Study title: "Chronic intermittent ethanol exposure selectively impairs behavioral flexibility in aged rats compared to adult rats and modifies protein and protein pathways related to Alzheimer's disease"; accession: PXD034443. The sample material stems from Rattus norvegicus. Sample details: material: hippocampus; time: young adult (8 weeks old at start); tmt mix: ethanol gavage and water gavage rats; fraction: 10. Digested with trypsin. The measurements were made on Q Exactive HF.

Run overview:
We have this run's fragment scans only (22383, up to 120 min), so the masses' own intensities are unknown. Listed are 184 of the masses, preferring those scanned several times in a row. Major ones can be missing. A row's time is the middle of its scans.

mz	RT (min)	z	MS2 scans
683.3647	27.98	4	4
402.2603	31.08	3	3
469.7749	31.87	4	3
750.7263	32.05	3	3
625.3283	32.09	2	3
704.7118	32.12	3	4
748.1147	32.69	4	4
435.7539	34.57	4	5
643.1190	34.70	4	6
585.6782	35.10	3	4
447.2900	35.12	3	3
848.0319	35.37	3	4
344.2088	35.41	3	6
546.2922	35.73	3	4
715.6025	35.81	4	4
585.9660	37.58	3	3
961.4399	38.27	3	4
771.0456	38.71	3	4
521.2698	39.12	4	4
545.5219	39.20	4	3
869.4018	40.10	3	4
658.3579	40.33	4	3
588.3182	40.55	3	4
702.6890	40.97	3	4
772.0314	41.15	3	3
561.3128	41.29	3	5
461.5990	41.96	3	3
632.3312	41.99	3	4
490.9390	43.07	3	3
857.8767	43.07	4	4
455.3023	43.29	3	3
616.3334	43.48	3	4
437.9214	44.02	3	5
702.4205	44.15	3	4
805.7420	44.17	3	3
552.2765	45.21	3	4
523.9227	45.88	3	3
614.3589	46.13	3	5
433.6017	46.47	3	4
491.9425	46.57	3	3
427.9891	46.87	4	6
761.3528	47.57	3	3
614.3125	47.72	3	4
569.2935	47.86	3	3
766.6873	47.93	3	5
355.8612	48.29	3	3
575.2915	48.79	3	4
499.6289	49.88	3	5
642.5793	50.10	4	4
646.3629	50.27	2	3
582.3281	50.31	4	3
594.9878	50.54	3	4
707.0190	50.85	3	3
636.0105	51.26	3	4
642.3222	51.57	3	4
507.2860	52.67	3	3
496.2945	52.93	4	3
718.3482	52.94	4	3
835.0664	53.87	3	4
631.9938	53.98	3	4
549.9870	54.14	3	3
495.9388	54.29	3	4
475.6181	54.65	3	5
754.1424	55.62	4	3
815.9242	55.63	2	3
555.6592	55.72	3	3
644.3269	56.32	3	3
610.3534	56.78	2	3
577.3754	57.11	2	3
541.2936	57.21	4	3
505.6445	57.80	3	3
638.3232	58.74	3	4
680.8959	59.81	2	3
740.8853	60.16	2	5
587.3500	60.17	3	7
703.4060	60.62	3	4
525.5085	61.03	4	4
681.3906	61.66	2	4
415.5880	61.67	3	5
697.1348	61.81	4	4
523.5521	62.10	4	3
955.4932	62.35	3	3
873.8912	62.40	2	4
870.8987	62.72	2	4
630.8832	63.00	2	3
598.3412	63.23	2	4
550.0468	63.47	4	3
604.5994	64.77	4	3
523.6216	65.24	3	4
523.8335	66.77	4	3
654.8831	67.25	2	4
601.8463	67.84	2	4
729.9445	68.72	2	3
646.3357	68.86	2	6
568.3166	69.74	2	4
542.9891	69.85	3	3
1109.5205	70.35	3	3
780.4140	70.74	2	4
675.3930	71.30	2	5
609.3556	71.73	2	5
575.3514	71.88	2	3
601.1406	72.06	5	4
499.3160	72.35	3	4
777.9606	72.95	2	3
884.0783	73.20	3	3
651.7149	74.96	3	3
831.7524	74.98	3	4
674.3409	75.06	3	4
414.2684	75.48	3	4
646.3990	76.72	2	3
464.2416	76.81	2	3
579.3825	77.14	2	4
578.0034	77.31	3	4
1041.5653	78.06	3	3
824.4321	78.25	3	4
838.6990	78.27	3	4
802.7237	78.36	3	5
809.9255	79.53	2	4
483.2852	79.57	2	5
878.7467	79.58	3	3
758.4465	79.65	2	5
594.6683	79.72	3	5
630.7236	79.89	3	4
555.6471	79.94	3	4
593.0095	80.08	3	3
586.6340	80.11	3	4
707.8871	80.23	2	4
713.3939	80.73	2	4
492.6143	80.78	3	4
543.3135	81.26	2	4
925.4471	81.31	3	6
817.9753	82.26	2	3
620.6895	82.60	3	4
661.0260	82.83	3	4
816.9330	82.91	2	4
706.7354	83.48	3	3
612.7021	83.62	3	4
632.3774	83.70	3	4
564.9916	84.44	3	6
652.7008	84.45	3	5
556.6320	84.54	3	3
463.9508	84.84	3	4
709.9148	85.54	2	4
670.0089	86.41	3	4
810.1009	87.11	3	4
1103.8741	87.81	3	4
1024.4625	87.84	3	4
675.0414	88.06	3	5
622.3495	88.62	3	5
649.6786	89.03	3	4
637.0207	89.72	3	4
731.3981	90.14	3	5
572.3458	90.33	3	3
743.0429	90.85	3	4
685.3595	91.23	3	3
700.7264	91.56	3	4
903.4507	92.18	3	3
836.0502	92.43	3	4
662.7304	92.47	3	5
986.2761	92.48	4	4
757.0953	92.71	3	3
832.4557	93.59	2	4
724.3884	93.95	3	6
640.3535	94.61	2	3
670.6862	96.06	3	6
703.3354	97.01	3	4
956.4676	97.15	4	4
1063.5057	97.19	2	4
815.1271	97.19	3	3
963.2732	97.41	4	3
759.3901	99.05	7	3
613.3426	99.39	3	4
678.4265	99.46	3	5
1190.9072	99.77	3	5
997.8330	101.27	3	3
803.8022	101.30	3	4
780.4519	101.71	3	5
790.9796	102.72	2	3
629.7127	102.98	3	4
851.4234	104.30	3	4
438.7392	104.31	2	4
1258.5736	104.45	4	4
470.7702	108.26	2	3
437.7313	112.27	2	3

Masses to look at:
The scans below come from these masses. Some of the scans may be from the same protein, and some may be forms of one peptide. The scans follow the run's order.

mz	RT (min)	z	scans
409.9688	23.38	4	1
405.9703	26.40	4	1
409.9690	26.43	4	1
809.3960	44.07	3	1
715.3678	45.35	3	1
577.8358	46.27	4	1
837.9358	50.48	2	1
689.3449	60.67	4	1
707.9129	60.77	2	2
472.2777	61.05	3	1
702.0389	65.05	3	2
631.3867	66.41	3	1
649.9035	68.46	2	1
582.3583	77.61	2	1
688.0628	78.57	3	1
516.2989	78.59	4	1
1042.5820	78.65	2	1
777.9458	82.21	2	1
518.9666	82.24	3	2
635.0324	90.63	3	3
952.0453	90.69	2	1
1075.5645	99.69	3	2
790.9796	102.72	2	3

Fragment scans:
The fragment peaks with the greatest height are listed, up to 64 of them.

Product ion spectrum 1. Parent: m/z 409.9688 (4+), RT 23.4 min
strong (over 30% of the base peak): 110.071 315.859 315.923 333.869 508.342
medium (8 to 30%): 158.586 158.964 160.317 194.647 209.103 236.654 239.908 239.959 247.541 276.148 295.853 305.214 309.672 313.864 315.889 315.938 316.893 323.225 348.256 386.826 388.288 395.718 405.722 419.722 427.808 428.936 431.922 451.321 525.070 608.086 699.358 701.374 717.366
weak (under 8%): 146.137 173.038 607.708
What each peak is: 110.071 is immonium H, 305.214 is cleaved tag, 419.722 is b(5)++, 451.321 is y(1)+, 508.342 is y(2)+, 701.374 is b(4)+
Top hit: (+304.21)-MGHAHSGM(+15.99)GK(+304.21)
Certainty: 0.50
Also possible: (+304.21)-M(+15.99)GHAHSGMGK(+304.21) 0.40
Protein: Synapsin-1 (Syn1, P09951)

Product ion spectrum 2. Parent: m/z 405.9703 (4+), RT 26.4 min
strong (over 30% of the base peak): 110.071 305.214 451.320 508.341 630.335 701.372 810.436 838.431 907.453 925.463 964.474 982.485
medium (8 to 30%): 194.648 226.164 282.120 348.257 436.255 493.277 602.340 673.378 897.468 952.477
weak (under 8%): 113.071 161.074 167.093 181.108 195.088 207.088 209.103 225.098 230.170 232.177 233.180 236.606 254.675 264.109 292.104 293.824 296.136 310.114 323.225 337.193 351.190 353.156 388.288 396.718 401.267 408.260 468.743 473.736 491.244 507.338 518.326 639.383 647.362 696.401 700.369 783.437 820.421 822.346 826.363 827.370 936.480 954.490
What each peak is: 110.071 is immonium H, 167.093 is internal GH-CO, 181.108 is internal HA-CO, 195.088 is internal GH, 207.088 is internal HS-H2O, 209.103 is internal HA, 225.098 is internal HS, 226.164 is y(1)++, 254.675 is y(2)++, 264.109 is internal HSG-H2O, 282.120 is internal HSG, 296.136 is internal AHS, 305.214 is cleaved tag, 351.190 is b(4)++, 353.156 is internal AHSG, 408.260 is a(1)+, 436.255 is b(1)+, 451.320 is y(1)+, 493.277 is b(2)+, 508.341 is y(2)+, 602.340 is a(3)+, 630.335 is b(3)+, 639.383 is y(3)+, 673.378 is a(4)+, 696.401 is y(4)+, 701.372 is b(4)+, 783.437 is y(5)+, 810.436 is a(5)+, 820.421 is b(5)-H2O+, 838.431 is b(5)+, 897.468 is a(6)+, 907.453 is b(6)-H2O+, 925.463 is b(6)+, 954.490 is a(7)+, 964.474 is b(7)-H2O+, 982.485 is b(7)+
Top hit: (+304.21)-MGHAHSGMGK(+304.21)
Certainty: 0.99
Protein: Synapsin-1 (Syn1, P09951)

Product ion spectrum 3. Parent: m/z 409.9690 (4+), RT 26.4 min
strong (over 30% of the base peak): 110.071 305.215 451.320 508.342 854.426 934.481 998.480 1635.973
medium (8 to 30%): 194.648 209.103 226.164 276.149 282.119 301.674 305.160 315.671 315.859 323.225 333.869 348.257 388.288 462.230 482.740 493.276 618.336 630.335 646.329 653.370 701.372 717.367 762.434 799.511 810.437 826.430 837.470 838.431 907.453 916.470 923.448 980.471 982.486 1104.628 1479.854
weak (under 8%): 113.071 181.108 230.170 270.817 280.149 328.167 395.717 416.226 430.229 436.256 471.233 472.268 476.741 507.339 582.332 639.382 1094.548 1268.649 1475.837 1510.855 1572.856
Against scan 2, the neutral mass is about 15.99 Da heavier. The peaks in common include that scan's b(2)+, b(3)+, b(4)+, b(5)+, b(7)+, y(1)+, y(1)++ and y(2)+.
What each peak is: 110.071 is immonium H, 226.164 is y(1)++, 280.149 is b(5)+++, 282.119 is internal HSG, 305.215 is cleaved tag, 315.671 is b(3)++, 328.167 is b(7)+++, 436.256 is b(1)+, 451.320 is y(1)+, 482.740 is b(7)-H2O++, 493.276 is b(2)+, 508.342 is y(2)+, 630.335 is b(3)+, 701.372 is b(4)+, 810.437 is a(5)+, 838.431 is b(5)+, 907.453 is b(6)-H2O+, 982.486 is b(7)+
Top hit: (+304.21)-MGHAHSGM(+15.99)GK(+304.21)
Certainty: 0.70
Also possible: (+304.21)-MGHAH(+15.99)SGMGK(+304.21) 0.25
Protein: Synapsin-1 (Syn1, P09951)

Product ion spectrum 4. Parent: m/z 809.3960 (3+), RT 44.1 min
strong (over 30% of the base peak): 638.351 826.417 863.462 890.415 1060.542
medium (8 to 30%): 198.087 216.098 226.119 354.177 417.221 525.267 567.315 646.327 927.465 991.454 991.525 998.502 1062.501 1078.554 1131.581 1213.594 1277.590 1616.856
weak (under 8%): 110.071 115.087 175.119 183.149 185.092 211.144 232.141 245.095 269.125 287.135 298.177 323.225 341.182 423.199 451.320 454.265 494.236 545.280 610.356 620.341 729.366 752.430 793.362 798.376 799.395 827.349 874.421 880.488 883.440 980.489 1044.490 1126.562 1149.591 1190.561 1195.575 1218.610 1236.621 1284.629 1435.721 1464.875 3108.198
What each peak is: 175.119 is y(1)+, 183.149 is a(2)+, 185.092 is internal PS, 198.087 is internal QS-H2O, 211.144 is b(2)+, 216.098 is internal QS, 226.119 is internal PQ, 232.141 is y(2)+, 245.095 is internal PM(+15.99), 269.125 is internal QSA-H2O, 287.135 is internal QSA, 298.177 is b(3)+, 341.182 is internal PTAA, 354.177 is internal PQQ, 417.221 is y(4)+, 525.267 is internal PSPTAA, 545.280 is y(5)+, 567.315 is b(6)+, 610.356 is a(7)+, 620.341 is b(7)-H2O+, 638.351 is b(7)+, 646.327 is y(6)+, 729.366 is y(7)-CH4SO+, 793.362 is y(7)+, 826.417 is y(8)-CH4SO+, 863.462 is b(9)+, 890.415 is y(8)+, 927.465 is y(9)-CH4SO+, 991.454 is y(9)+, 991.525 is b(10)+, 998.502 is y(10)-CH4SO+, 1044.490 is y(10)-H2O+, 1060.542 is b(11)-H2O+, 1062.501 is y(10)+, 1078.554 is b(11)+, 1126.562 is y(11)-CH4SO+, 1131.581 is b(12)-H2O+, 1149.591 is b(12)+, 1190.561 is y(11)+, 1213.594 is prec++, 1218.610 is b(13)-H2O+, 1236.621 is b(13)+, 1277.590 is y(12)+, 1284.629 is y(13)-CH4SO+, 1435.721 is b(15)+
Top hit: LPSPTAAPQQSASQATPM(+15.99)TQGQGR
Certainty: 0.95
Protein: Synapsin-1 (Syn1, P09951)

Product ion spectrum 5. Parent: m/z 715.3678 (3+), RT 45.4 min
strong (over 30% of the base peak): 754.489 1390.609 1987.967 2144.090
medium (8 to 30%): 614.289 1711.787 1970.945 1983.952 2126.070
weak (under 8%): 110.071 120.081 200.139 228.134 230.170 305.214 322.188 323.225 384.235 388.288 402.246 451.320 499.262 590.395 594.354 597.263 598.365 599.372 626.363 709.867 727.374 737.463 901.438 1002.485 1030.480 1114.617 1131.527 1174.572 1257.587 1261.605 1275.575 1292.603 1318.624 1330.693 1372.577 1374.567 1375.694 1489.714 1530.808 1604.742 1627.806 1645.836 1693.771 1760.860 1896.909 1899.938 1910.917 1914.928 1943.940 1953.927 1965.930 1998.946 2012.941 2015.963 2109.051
What each peak is: 120.081 is immonium F, 200.139 is a(2)+, 228.134 is b(2)+, 305.214 is cleaved tag, 384.235 is b(3)+, 451.320 is y(1)+, 499.262 is b(4)+, 590.395 is y(2)-NH3+, 597.263 is b(5)-NH3+, 614.289 is b(5)+, 727.374 is b(6)+, 737.463 is y(3)-NH3+, 754.489 is y(3)+, 901.438 is b(8)+, 1002.485 is a(9)+, 1030.480 is b(9)+, 1114.617 is y(7)+, 1131.527 is b(10)+, 1275.575 is b(12)+, 1330.693 is y(9)+, 1390.609 is b(13)+, 1530.808 is y(11)+, 1645.836 is y(12)+, 1693.771 is b(15)+, 1760.860 is y(13)+, 1899.938 is y(14)-NH3+, 2144.090 is prec+
Top hit: NLRDDISSETSGDFRK(+304.21)
Certainty: 0.99
Protein: Annexin A3 (Anxa3, P14669)

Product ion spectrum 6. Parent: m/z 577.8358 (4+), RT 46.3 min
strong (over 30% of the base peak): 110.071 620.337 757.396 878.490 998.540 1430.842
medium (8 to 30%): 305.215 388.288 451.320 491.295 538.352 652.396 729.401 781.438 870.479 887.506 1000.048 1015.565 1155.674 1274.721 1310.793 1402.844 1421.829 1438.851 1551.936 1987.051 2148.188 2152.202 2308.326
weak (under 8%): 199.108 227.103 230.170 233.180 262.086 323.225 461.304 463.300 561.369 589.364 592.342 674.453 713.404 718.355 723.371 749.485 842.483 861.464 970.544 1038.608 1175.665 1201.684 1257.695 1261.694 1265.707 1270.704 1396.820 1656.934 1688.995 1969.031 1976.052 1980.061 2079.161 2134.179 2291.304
What each peak is: 110.071 is immonium H, 199.108 is internal PE-CO, 227.103 is internal PE, 305.215 is cleaved tag, 451.320 is y(1)+, 463.300 is a(1)+, 491.295 is b(1)+, 538.352 is y(2)+, 561.369 is internal QK(+304.21), 592.342 is a(2)+, 620.337 is b(2)+, 652.396 is y(3)+, 674.453 is internal LQK(+304.21), 729.401 is a(3)+, 757.396 is b(3)+, 781.438 is y(4)+, 842.483 is a(4)+, 861.464 is y(5)-NH3+, 870.479 is b(4)+, 878.490 is y(5)+, 970.544 is a(5)+, 998.540 is b(5)+, 1310.793 is y(6)+, 1402.844 is a(6)+, 1421.829 is y(7)-NH3+, 1430.842 is b(6)+, 1438.851 is y(7)+, 1551.936 is y(8)+, 1656.934 is b(8)+, 1688.995 is y(9)+, 2308.326 is prec+
Top hit: (+304.21)-WEHLQK(+304.21)PENSK(+304.21)
Certainty: 0.99
Protein: Sortilin (Sort1, O54861)

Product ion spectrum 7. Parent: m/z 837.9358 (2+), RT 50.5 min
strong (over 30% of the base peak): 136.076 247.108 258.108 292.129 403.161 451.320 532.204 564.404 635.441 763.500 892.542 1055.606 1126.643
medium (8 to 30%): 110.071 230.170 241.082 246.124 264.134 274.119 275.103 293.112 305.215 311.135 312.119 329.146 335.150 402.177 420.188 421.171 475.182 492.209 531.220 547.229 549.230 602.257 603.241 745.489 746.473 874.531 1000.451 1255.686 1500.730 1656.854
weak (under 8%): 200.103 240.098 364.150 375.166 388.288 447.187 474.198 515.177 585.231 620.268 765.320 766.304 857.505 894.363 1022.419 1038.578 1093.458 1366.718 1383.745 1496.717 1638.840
What each peak is: 136.076 is immonium Y, 200.103 is internal QA, 240.098 is internal QE-H2O, 258.108 is internal QE, 264.134 is a(2)+, 274.119 is b(2)-H2O+, 275.103 is b(2)-NH3+, 292.129 is b(2)+, 293.112 is internal YE, 305.215 is cleaved tag, 311.135 is internal QEA-H2O, 329.146 is internal QEA, 364.150 is internal EAY, 402.177 is b(3)-H2O+, 403.161 is b(3)-NH3+, 420.188 is b(3)+, 421.171 is internal YQE, 451.320 is y(1)+, 492.209 is internal YQEA, 531.220 is b(4)-H2O+, 532.204 is b(4)-NH3+, 549.230 is b(4)+, 564.404 is y(2)+, 602.257 is b(5)-H2O+, 603.241 is b(5)-NH3+, 620.268 is b(5)+, 635.441 is y(3)+, 745.489 is y(4)-H2O+, 746.473 is y(4)-NH3+, 763.500 is y(4)+, 765.320 is b(6)-H2O+, 766.304 is b(6)-NH3+, 874.531 is y(5)-H2O+, 892.542 is y(5)+, 894.363 is b(7)-H2O+, 1022.419 is b(8)-H2O+, 1038.578 is y(6)-NH3+, 1055.606 is y(6)+, 1093.458 is b(9)-H2O+, 1126.643 is y(7)+, 1255.686 is y(8)+, 1366.718 is y(9)-NH3+, 1383.745 is y(9)+
Top hit: QYQEAYEQALK(+304.21)
Certainty: 0.99
Protein: Annexin A3 (Anxa3, P14669)

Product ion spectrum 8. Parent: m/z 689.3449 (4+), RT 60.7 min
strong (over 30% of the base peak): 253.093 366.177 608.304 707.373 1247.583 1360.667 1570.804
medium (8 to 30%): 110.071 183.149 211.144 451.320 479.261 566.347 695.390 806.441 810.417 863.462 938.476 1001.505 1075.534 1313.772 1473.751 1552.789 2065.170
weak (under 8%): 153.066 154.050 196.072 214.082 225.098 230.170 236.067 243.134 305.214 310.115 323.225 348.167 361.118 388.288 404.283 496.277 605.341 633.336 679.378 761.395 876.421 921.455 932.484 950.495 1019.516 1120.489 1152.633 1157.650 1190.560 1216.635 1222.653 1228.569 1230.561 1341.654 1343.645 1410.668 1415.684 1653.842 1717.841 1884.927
What each peak is: 110.071 is immonium H, 183.149 is internal PL-CO, 211.144 is internal PL, 225.098 is a(2)+, 243.134 is internal IE, 253.093 is b(2)+, 305.214 is cleaved tag, 310.115 is internal GDH, 348.167 is b(3)-H2O+, 366.177 is b(3)+, 451.320 is y(1)+, 479.261 is b(4)+, 496.277 is internal PLIGD, 566.347 is y(2)+, 608.304 is b(5)+, 633.336 is internal PLIGDH, 679.378 is a(6)+, 695.390 is y(3)+, 707.373 is b(6)+, 806.441 is b(7)+, 810.417 is y(4)+, 863.462 is b(8)+, 921.455 is y(5)-NH3+, 932.484 is b(9)-H2O+, 938.476 is y(5)+, 950.495 is b(9)+, 1019.516 is b(10)-H2O+, 1075.534 is y(6)+, 1190.560 is y(7)+, 1230.561 is y(8)-NH3+, 1247.583 is y(8)+, 1343.645 is y(9)-NH3+, 1360.667 is y(9)+, 1473.751 is y(10)+, 1552.789 is y(11)-H2O+, 1570.804 is y(11)+, 1653.842 is y(12)-CH4SO+, 1717.841 is y(12)+, 1884.927 is y(15)-CH4SO+
Top hit: DHIIEVVGSSM(+15.99)PLIGDHQDEDK(+304.21)
Certainty: 0.90
Also possible: DHIIEVVGSSMP(+15.99)LIGDHQDEDK(+304.21) 0.05
Protein: Synapsin-1 (Syn1, P09951)

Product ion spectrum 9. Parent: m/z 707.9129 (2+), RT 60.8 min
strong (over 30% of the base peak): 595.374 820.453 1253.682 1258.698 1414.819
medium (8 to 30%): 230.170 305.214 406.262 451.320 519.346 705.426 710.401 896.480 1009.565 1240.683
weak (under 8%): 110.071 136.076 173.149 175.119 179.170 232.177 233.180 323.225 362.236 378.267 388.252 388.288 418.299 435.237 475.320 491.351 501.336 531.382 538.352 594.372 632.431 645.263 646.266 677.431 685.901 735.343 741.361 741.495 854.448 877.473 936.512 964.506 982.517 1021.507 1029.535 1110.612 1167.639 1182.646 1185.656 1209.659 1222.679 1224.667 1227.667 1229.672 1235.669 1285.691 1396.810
What each peak is: 305.214 is cleaved tag, 378.267 is a(1)+, 406.262 is b(1)+, 451.320 is y(1)+, 491.351 is a(2)+, 501.336 is b(2)-H2O+, 519.346 is b(2)+, 538.352 is y(2)+, 595.374 is y(3)+, 677.431 is a(3)+, 705.426 is b(3)+, 710.401 is y(4)+, 820.453 is b(4)+, 877.473 is b(5)+, 896.480 is y(5)+, 936.512 is a(6)+, 964.506 is b(6)+, 1009.565 is y(6)+, 1414.819 is prec+
Top hit: (+304.21)-TIWDGSK(+304.21)
Certainty: 0.99
Protein: Adenylyl cyclase-associated protein 2 (Cap2, P52481)

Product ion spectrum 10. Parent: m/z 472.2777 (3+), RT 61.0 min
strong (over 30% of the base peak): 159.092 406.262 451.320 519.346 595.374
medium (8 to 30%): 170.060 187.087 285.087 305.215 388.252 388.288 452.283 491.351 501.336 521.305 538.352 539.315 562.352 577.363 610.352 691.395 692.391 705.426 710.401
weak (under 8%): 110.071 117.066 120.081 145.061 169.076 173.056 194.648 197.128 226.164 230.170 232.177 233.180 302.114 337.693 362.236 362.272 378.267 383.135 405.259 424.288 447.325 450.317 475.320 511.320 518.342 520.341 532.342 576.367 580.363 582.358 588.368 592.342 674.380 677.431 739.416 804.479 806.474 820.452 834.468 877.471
Same neutral mass as scan 9, at another charge and at about the same time. Shared peaks include that scan's b(2)+, b(3)+, b(4)+, b(5)+, y(1)+, y(2)+, y(3)+ and y(4)+.
What each peak is: 117.066 is internal GS-CO, 145.061 is internal GS, 159.092 is immonium W, 173.056 is internal DG, 226.164 is y(1)++, 302.114 is internal WD, 305.215 is cleaved tag, 378.267 is a(1)+, 406.262 is b(1)+, 451.320 is y(1)+, 491.351 is a(2)+, 501.336 is b(2)-H2O+, 519.346 is b(2)+, 520.341 is y(2)-H2O+, 538.352 is y(2)+, 577.363 is y(3)-H2O+, 595.374 is y(3)+, 677.431 is a(3)+, 692.391 is y(4)-H2O+, 705.426 is b(3)+, 710.401 is y(4)+, 820.452 is b(4)+, 877.471 is b(5)+
Top hit: (+304.21)-TIWDGSK(+304.21)
Certainty: 0.99
Protein: Adenylyl cyclase-associated protein 2 (Cap2, P52481)

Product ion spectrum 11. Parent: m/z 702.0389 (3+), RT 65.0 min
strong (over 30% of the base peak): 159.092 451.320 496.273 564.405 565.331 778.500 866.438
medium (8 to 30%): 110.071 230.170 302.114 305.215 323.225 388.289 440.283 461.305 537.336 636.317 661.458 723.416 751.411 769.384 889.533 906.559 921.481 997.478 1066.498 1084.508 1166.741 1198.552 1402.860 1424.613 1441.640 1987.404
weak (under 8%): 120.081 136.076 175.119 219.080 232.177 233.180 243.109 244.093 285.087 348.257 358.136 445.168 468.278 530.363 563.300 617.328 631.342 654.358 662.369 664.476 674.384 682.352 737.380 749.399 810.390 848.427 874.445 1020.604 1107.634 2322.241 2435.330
What each peak is: 136.076 is immonium Y, 159.092 is immonium W, 219.080 is internal MS, 243.109 is internal NQ, 244.093 is internal QD, 302.114 is internal WD, 305.215 is cleaved tag, 358.136 is internal NQD, 445.168 is internal SNQD, 451.320 is y(1)+, 537.336 is a(2)+, 564.405 is y(2)+, 565.331 is b(2)+, 723.416 is a(3)+, 751.411 is b(3)+, 778.500 is y(4)+, 848.427 is b(4)-H2O+, 866.438 is b(4)+, 889.533 is y(5)-NH3+, 906.559 is y(5)+, 997.478 is b(5)+, 1020.604 is y(6)+, 1066.498 is b(6)-H2O+, 1084.508 is b(6)+, 1107.634 is y(7)+, 1198.552 is b(7)+, 1424.613 is b(9)-NH3+, 1441.640 is b(9)+
Top hit: (+304.21)-PYWDMSNQDVIK(+304.21)
Certainty: 0.99
Protein: receptor protein-tyrosine kinase (Epha4, D3ZZK3)

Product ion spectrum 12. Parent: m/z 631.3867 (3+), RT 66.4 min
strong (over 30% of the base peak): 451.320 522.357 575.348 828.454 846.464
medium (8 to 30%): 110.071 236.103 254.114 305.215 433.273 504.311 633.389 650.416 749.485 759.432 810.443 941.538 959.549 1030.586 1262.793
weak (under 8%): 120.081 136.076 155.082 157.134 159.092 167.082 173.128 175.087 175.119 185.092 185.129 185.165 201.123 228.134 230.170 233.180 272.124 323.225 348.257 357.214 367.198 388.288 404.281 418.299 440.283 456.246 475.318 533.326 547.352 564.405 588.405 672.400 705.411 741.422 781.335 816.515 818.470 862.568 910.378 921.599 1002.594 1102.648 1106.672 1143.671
What each peak is: 157.134 is internal IA-CO, 167.082 is internal PS-H2O, 173.128 is internal SI-CO, 185.092 is internal PS, 185.129 is internal IA, 201.123 is internal SI, 228.134 is internal VQ, 254.114 is internal PSS-H2O, 272.124 is internal PSS, 305.215 is cleaved tag, 433.273 is b(1)+, 451.320 is y(1)+, 456.246 is internal PSSIA, 504.311 is b(2)+, 522.357 is y(2)+, 547.352 is a(3)+, 575.348 is b(3)+, 633.389 is y(3)-NH3+, 650.416 is y(3)+, 672.400 is b(4)+, 741.422 is b(5)-H2O+, 749.485 is y(4)+, 759.432 is b(5)+, 818.470 is a(6)+, 828.454 is b(6)-H2O+, 846.464 is b(6)+, 862.568 is y(5)+, 941.538 is b(7)-H2O+, 959.549 is b(7)+, 1002.594 is a(8)+, 1030.586 is b(8)+, 1143.671 is b(9)+
Top hit: (+304.21)-QAAPSSIALVQAK(+304.21)
Certainty: 0.99
Protein: receptor protein-tyrosine kinase (Epha4, D3ZZK3)

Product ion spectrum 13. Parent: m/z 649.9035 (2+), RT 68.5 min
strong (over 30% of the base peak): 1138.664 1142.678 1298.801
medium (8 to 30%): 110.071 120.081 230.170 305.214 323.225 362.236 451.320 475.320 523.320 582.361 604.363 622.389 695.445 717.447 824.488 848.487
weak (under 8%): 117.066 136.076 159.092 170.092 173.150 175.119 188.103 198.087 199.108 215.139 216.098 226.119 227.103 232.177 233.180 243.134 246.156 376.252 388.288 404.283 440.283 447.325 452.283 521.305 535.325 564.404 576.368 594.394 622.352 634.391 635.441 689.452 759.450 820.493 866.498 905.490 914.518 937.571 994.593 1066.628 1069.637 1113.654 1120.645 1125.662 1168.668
What each peak is: 110.071 is immonium H, 305.214 is cleaved tag, 362.236 is b(1)+, 447.325 is a(2)+, 475.320 is b(2)+, 576.368 is a(3)+, 582.361 is y(5)+, 604.363 is b(3)+, 689.452 is a(4)+, 695.445 is y(6)+, 717.447 is b(4)+, 824.488 is y(7)+, 937.571 is y(8)+, 1298.801 is prec+
Top hit: (+304.21)-GLEIHLLLS
Certainty: 0.45
Protein: RCG63269 (rCG_63269, A6JGE2), if the peptide is right

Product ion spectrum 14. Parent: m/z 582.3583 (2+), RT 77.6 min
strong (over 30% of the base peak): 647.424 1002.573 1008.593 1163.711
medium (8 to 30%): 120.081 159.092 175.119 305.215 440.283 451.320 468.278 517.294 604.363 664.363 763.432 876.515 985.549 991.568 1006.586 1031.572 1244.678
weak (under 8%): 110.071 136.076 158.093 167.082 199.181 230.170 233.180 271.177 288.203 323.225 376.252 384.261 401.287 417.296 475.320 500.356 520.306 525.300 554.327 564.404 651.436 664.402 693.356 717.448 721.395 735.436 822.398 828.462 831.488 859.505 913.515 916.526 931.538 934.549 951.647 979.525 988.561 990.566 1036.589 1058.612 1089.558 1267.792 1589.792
What each peak is: 120.081 is immonium F, 158.093 is y(1)-NH3+, 175.119 is y(1)+, 271.177 is y(2)-NH3+, 288.203 is y(2)+, 305.215 is cleaved tag, 384.261 is y(3)-NH3+, 401.287 is y(3)+, 500.356 is y(4)+, 517.294 is b(2)+, 647.424 is y(5)+, 664.363 is b(3)+, 735.436 is a(4)+, 763.432 is b(4)+, 876.515 is b(5)+, 1163.711 is prec+
Top hit: (+304.21)-PDFVLIR
Certainty: 0.99
Protein: Synapsin-1 (Syn1, P09951) (or a close relative)

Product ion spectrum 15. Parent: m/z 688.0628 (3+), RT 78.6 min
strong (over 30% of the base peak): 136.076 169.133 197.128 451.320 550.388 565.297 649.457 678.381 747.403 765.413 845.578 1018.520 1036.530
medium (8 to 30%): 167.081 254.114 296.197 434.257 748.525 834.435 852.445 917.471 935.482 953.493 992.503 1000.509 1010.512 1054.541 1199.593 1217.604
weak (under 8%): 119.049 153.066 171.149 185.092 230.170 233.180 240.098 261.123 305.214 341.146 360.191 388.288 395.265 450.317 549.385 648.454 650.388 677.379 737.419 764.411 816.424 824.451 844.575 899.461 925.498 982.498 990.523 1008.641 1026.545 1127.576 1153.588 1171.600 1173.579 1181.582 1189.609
What each peak is: 136.076 is immonium Y, 169.133 is internal PV-CO, 197.128 is internal PV, 261.123 is internal YP, 296.197 is internal PVV, 305.214 is cleaved tag, 360.191 is internal YPV, 395.265 is internal PVVV, 434.257 is b(1)+, 451.320 is y(1)+, 550.388 is y(2)+, 565.297 is b(2)+, 649.457 is y(3)+, 650.388 is a(3)+, 678.381 is b(3)+, 737.419 is a(4)+, 747.403 is b(4)-H2O+, 748.525 is y(4)+, 765.413 is b(4)+, 824.451 is a(5)+, 834.435 is b(5)-H2O+, 845.578 is y(5)+, 852.445 is b(5)+, 925.498 is a(6)+, 935.482 is b(6)-H2O+, 953.493 is b(6)+, 1008.641 is y(6)+, 1026.545 is a(7)+, 1036.530 is b(7)-H2O+, 1054.541 is b(7)+, 1189.609 is a(8)+, 1199.593 is b(8)-H2O+, 1217.604 is b(8)+
Top hit: (+304.21)-EMLSSTTYPVVVK(+304.21)
Certainty: 0.99
Protein: Synapsin-1 (Syn1, P09951)

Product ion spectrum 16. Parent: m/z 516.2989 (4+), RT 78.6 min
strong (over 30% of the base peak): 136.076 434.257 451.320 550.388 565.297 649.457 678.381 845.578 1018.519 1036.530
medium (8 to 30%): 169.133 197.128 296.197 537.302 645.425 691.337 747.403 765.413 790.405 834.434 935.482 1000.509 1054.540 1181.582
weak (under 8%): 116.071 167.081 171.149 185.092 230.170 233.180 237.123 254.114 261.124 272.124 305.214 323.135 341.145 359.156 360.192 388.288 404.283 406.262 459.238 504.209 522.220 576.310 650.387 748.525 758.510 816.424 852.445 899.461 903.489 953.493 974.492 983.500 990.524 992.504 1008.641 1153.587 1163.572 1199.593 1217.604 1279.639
Same neutral mass as scan 15, in a different charge state and at about the same time. Recurring here: scan 15's b(7)+, b(8)+, y(1)+, y(2)+, y(3)+, y(4)+, y(5)+ and y(6)+.
What each peak is: 136.076 is immonium Y, 169.133 is internal PV-CO, 197.128 is internal PV, 261.124 is internal YP, 296.197 is internal PVV, 305.214 is cleaved tag, 360.192 is internal YPV, 406.262 is a(1)+, 434.257 is b(1)+, 451.320 is y(1)+, 537.302 is a(2)+, 550.388 is y(2)+, 565.297 is b(2)+, 649.457 is y(3)+, 650.387 is a(3)+, 678.381 is b(3)+, 747.403 is b(4)-H2O+, 748.525 is y(4)+, 765.413 is b(4)+, 834.434 is b(5)-H2O+, 845.578 is y(5)+, 852.445 is b(5)+, 935.482 is b(6)-H2O+, 953.493 is b(6)+, 1008.641 is y(6)+, 1036.530 is b(7)-H2O+, 1054.540 is b(7)+, 1199.593 is b(8)-H2O+, 1217.604 is b(8)+
Top hit: (+304.21)-EMLSSTTYPVVVK(+304.21)
Certainty: 0.99
Protein: Synapsin-1 (Syn1, P09951)

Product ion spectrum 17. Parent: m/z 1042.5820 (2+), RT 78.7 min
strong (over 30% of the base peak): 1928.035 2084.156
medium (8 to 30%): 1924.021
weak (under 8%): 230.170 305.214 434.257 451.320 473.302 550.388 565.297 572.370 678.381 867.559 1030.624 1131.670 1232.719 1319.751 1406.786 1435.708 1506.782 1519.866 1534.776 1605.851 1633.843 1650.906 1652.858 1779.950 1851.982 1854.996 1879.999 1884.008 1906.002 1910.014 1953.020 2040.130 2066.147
What each peak is: none made
Top hit: unassigned

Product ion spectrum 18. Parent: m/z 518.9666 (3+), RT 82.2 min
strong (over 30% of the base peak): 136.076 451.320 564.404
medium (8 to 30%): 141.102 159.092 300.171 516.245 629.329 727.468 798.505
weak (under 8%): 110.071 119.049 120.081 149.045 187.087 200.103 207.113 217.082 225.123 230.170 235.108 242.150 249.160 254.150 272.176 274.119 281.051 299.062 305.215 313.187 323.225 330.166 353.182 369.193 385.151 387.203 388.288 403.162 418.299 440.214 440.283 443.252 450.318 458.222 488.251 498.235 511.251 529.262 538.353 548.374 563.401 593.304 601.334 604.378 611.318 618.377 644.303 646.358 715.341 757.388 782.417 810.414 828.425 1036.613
What each peak is: 136.076 is immonium Y, 159.092 is immonium W, 200.103 is internal QA, 207.113 is internal AY-CO, 217.082 is internal SE, 235.108 is internal AY, 242.150 is internal LQ, 272.176 is a(2)+, 274.119 is internal WS, 300.171 is b(2)+, 305.215 is cleaved tag, 313.187 is internal LQA, 330.166 is internal SEL, 369.193 is b(3)-H2O+, 385.151 is internal WSE-H2O, 387.203 is b(3)+, 403.162 is internal WSE, 451.320 is y(1)+, 458.222 is internal SELQ, 488.251 is a(4)+, 498.235 is b(4)-H2O+, 516.245 is b(4)+, 564.404 is y(2)+, 601.334 is a(5)+, 611.318 is b(5)-H2O+, 629.329 is b(5)+, 727.468 is y(3)+, 757.388 is b(6)+, 798.505 is y(4)+, 810.414 is b(7)-H2O+, 828.425 is b(7)+
Top hit: IWSELQAYIK(+304.21)
Certainty: 0.99
Protein: Adenylyl cyclase-associated protein 2 (Cap2, P52481)

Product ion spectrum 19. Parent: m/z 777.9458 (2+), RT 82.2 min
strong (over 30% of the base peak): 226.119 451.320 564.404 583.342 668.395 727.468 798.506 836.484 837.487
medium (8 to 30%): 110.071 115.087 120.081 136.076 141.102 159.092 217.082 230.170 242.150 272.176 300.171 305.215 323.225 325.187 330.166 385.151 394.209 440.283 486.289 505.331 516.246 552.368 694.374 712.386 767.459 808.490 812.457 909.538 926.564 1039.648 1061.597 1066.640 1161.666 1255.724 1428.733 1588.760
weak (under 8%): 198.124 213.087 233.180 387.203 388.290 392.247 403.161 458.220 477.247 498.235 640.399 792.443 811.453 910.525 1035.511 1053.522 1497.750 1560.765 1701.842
Same neutral mass as scan 18, in a different charge state and at about the same time. Shared peaks include scan 18's b(2)+, b(3)+, b(4)+, y(1)+, y(2)+, y(3)+ and y(4)+.
What each peak is: 136.076 is immonium Y, 159.092 is immonium W, 272.176 is a(2)+, 300.171 is b(2)+, 305.215 is cleaved tag, 330.166 is internal SEL, 385.151 is internal WSE-H2O, 387.203 is b(3)+, 403.161 is internal WSE, 451.320 is y(1)+, 498.235 is b(4)-H2O+, 516.246 is b(4)+, 564.404 is y(2)+, 727.468 is y(3)+, 798.506 is y(4)+, 909.538 is y(5)-NH3+, 926.564 is y(5)+, 1039.648 is y(6)+, 1255.724 is y(8)+
Top hit: IWSELQAYIK(+304.21)
Certainty: 0.99
Protein: Adenylyl cyclase-associated protein 2 (Cap2, P52481)

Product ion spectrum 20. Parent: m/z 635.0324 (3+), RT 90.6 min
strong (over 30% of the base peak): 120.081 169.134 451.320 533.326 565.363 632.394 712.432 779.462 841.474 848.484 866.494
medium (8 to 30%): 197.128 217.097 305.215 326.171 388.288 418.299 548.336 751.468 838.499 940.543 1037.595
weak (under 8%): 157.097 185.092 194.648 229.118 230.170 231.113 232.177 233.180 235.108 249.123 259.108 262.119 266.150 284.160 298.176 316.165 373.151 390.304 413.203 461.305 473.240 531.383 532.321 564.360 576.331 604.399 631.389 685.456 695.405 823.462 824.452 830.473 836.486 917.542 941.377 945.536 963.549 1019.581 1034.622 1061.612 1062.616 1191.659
What each peak is: 120.081 is immonium F, 157.097 is internal SP-CO, 169.134 is internal PV-CO, 185.092 is internal SP, 197.128 is internal PV, 217.097 is internal FS-H2O, 229.118 is internal VE, 235.108 is internal FS, 262.119 is internal FN, 266.150 is internal SPV-H2O, 284.160 is internal SPV, 305.215 is cleaved tag, 326.171 is internal PVE, 390.304 is a(1)+, 413.203 is internal SPVE, 418.299 is b(1)+, 451.320 is y(1)+, 473.240 is internal PVEF, 533.326 is b(2)+, 548.336 is y(2)-NH3+, 565.363 is y(2)+, 604.399 is a(3)+, 632.394 is b(3)+, 695.405 is y(3)-NH3+, 712.432 is y(3)+, 751.468 is a(4)+, 779.462 is b(4)+, 823.462 is y(4)-H2O+, 824.452 is y(4)-NH3+, 838.499 is a(5)+, 841.474 is y(4)+, 848.484 is b(5)-H2O+, 866.494 is b(5)+, 940.543 is y(5)+, 945.536 is b(6)-H2O+, 963.549 is b(6)+, 1019.581 is y(6)-H2O+, 1034.622 is a(7)+, 1037.595 is y(6)+, 1062.616 is b(7)+, 1191.659 is b(8)+
Top hit: (+304.21)-IDVFSPVEFNK(+304.21)
Certainty: 0.99
Protein: Vacuolar protein sorting-associated protein 51 homolog (Vps51, A6HZC7)

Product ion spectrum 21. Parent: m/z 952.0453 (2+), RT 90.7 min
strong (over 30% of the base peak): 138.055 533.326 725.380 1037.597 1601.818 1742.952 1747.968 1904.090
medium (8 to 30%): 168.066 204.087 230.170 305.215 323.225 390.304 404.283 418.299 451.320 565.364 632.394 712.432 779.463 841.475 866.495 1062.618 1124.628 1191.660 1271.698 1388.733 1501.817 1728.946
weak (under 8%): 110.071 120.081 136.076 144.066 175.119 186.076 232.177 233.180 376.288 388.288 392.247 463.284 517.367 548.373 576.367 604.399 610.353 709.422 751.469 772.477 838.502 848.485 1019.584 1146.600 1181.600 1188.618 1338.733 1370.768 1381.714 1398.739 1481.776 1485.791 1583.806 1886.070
The same neutral mass as scan 20, in a different charge state and at about the same time. Recurring here: that scan's b(5)+, b(7)+, b(8)+, y(1)+, y(2)+, y(3)+, y(4)+ and y(6)+.
What each peak is: 120.081 is immonium F, 305.215 is cleaved tag, 390.304 is a(1)+, 418.299 is b(1)+, 451.320 is y(1)+, 533.326 is b(2)+, 565.364 is y(2)+, 604.399 is a(3)+, 632.394 is b(3)+, 712.432 is y(3)+, 751.469 is a(4)+, 779.463 is b(4)+, 838.502 is a(5)+, 841.475 is y(4)+, 848.485 is b(5)-H2O+, 866.495 is b(5)+, 1019.584 is y(6)-H2O+, 1037.597 is y(6)+, 1062.618 is b(7)+, 1124.628 is y(7)+, 1191.660 is b(8)+, 1271.698 is y(8)+, 1338.733 is b(9)+, 1370.768 is y(9)+, 1485.791 is y(10)+
Top hit: (+304.21)-IDVFSPVEFNK(+304.21)
Certainty: 0.99
Protein: Vacuolar protein sorting-associated protein 51 homolog (Vps51, A6HZC7)

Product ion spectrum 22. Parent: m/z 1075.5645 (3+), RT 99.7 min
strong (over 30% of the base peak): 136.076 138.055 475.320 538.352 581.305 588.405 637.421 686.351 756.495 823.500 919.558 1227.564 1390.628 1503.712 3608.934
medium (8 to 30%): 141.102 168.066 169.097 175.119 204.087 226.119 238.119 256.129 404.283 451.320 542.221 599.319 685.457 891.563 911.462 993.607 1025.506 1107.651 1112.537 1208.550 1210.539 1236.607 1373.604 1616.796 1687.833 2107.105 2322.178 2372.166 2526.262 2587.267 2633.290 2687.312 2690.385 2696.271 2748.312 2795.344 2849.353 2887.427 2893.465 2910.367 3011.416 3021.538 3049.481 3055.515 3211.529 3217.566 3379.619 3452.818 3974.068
What each peak is: 136.076 is immonium Y, 226.119 is internal PQ, 451.320 is y(1)+, 538.352 is y(2)+, 542.221 is internal PQNSD, 581.305 is b(2)-H2O+, 599.319 is b(2)+, 637.421 is y(3)+, 686.351 is b(3)+, 823.500 is y(4)+, 911.462 is b(5)+, 919.558 is y(5)-NH3+, 993.607 is y(6)+, 1025.506 is b(6)+, 1107.651 is y(7)+, 1112.537 is b(7)+, 1210.539 is b(8)-NH3+, 1227.564 is b(8)+, 1373.604 is b(9)-NH3+, 1390.628 is b(9)+, 1503.712 is b(10)+, 1616.796 is b(11)+, 1687.833 is b(12)+
Top hit: (+304.21)-MYSPQNSDYLLALSTENGLWVSK(+304.21)
Certainty: 0.99
Protein: Sortilin (Sort1, O54861)

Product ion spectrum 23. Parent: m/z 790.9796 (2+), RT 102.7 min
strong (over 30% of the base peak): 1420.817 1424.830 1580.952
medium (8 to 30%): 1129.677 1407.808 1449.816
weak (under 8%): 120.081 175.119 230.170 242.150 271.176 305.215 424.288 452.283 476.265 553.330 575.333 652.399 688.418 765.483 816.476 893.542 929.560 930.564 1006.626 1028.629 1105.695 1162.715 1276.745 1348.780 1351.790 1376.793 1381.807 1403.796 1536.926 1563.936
What each peak is: 120.081 is immonium F, 175.119 is y(1)+, 271.176 is y(2)-NH3+, 305.215 is cleaved tag, 424.288 is a(1)+, 452.283 is b(1)+, 476.265 is y(4)+, 553.330 is b(2)+, 575.333 is y(5)+, 652.399 is b(3)+, 688.418 is y(6)+, 765.483 is b(4)+, 816.476 is y(7)+, 893.542 is b(5)+, 929.560 is y(8)+, 1006.626 is b(6)+, 1028.629 is y(9)+, 1105.695 is b(7)+, 1129.677 is y(10)+, 1162.715 is b(8)+, 1580.952 is prec+
Top hit: (+304.21)-FTVIQLVGMLR
Certainty: 0.99
Protein: receptor protein-tyrosine kinase (Epha4, D3ZZK3) (or a close relative)

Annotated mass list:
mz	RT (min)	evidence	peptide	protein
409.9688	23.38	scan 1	(+304.21)-MGHAHSGM(+15.99)GK(+304.21) (site uncertain)	Syn1
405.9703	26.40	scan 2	(+304.21)-MGHAHSGMGK(+304.21)	Syn1
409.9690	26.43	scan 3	(+304.21)-MGHAHSGM(+15.99)GK(+304.21) (site uncertain)	Syn1
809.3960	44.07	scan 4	LPSPTAAPQQSASQATPM(+15.99)TQGQGR	Syn1
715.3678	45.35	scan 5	NLRDDISSETSGDFRK(+304.21)	Anxa3
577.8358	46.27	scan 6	(+304.21)-WEHLQK(+304.21)PENSK(+304.21)	Sort1
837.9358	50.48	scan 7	QYQEAYEQALK(+304.21)	Anxa3
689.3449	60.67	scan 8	DHIIEVVGSSM(+15.99)PLIGDHQDEDK(+304.21) (site uncertain)	Syn1
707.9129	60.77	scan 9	(+304.21)-TIWDGSK(+304.21)	Cap2
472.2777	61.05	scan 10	(+304.21)-TIWDGSK(+304.21)	Cap2
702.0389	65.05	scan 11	(+304.21)-PYWDMSNQDVIK(+304.21)	Epha4
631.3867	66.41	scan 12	(+304.21)-QAAPSSIALVQAK(+304.21)	Epha4
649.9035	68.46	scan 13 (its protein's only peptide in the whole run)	(+304.21)-GLEIHLLLS (only a guess)	RCG63269 (A6JGE2), if the peptide is right (rests on one peptide)
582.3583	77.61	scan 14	(+304.21)-PDFVLIR	Syn1 (or a close relative)
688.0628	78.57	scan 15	(+304.21)-EMLSSTTYPVVVK(+304.21)	Syn1
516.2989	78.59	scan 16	(+304.21)-EMLSSTTYPVVVK(+304.21)	Syn1
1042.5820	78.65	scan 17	unassigned	-
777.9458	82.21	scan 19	IWSELQAYIK(+304.21)	Cap2
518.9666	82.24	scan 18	IWSELQAYIK(+304.21)	Cap2
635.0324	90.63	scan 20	(+304.21)-IDVFSPVEFNK(+304.21)	Vps51
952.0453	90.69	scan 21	(+304.21)-IDVFSPVEFNK(+304.21)	Vps51
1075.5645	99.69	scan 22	(+304.21)-MYSPQNSDYLLALSTENGLWVSK(+304.21)	Sort1
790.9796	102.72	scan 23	(+304.21)-FTVIQLVGMLR	Epha4 (or a close relative)

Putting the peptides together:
- Scans 1, 2, 3, 4, 8, 14, 15 and 16: 5 peptides of Synapsin-1 (Syn1, P09951). These scans cover residues 180-186, 257-279, 382-403 and 506-529 of its 704 residues. 1 of the peptides could also come from a close relative.
- Scans 5 and 7: 2 peptides of Annexin A3 (Anxa3, P14669). These scans cover residues 60-70 and 140-155 of its 324 residues.
- Scans 6 and 22: 2 peptides of Sortilin (Sort1, O54861). These scans cover residues 219-241 and 435-445 of its 825 residues.
- Scans 9, 10, 18 and 19: 2 peptides of Adenylyl cyclase-associated protein 2 (Cap2, P52481). These scans cover residues 192-201 and 461-467 of its 477 residues.
- Scans 11, 12 and 23: 3 peptides of receptor protein-tyrosine kinase (Epha4, D3ZZK3). These scans cover residues 438-450, 718-728 and 824-835 of its 986 residues. 1 of the peptides could also come from a close relative.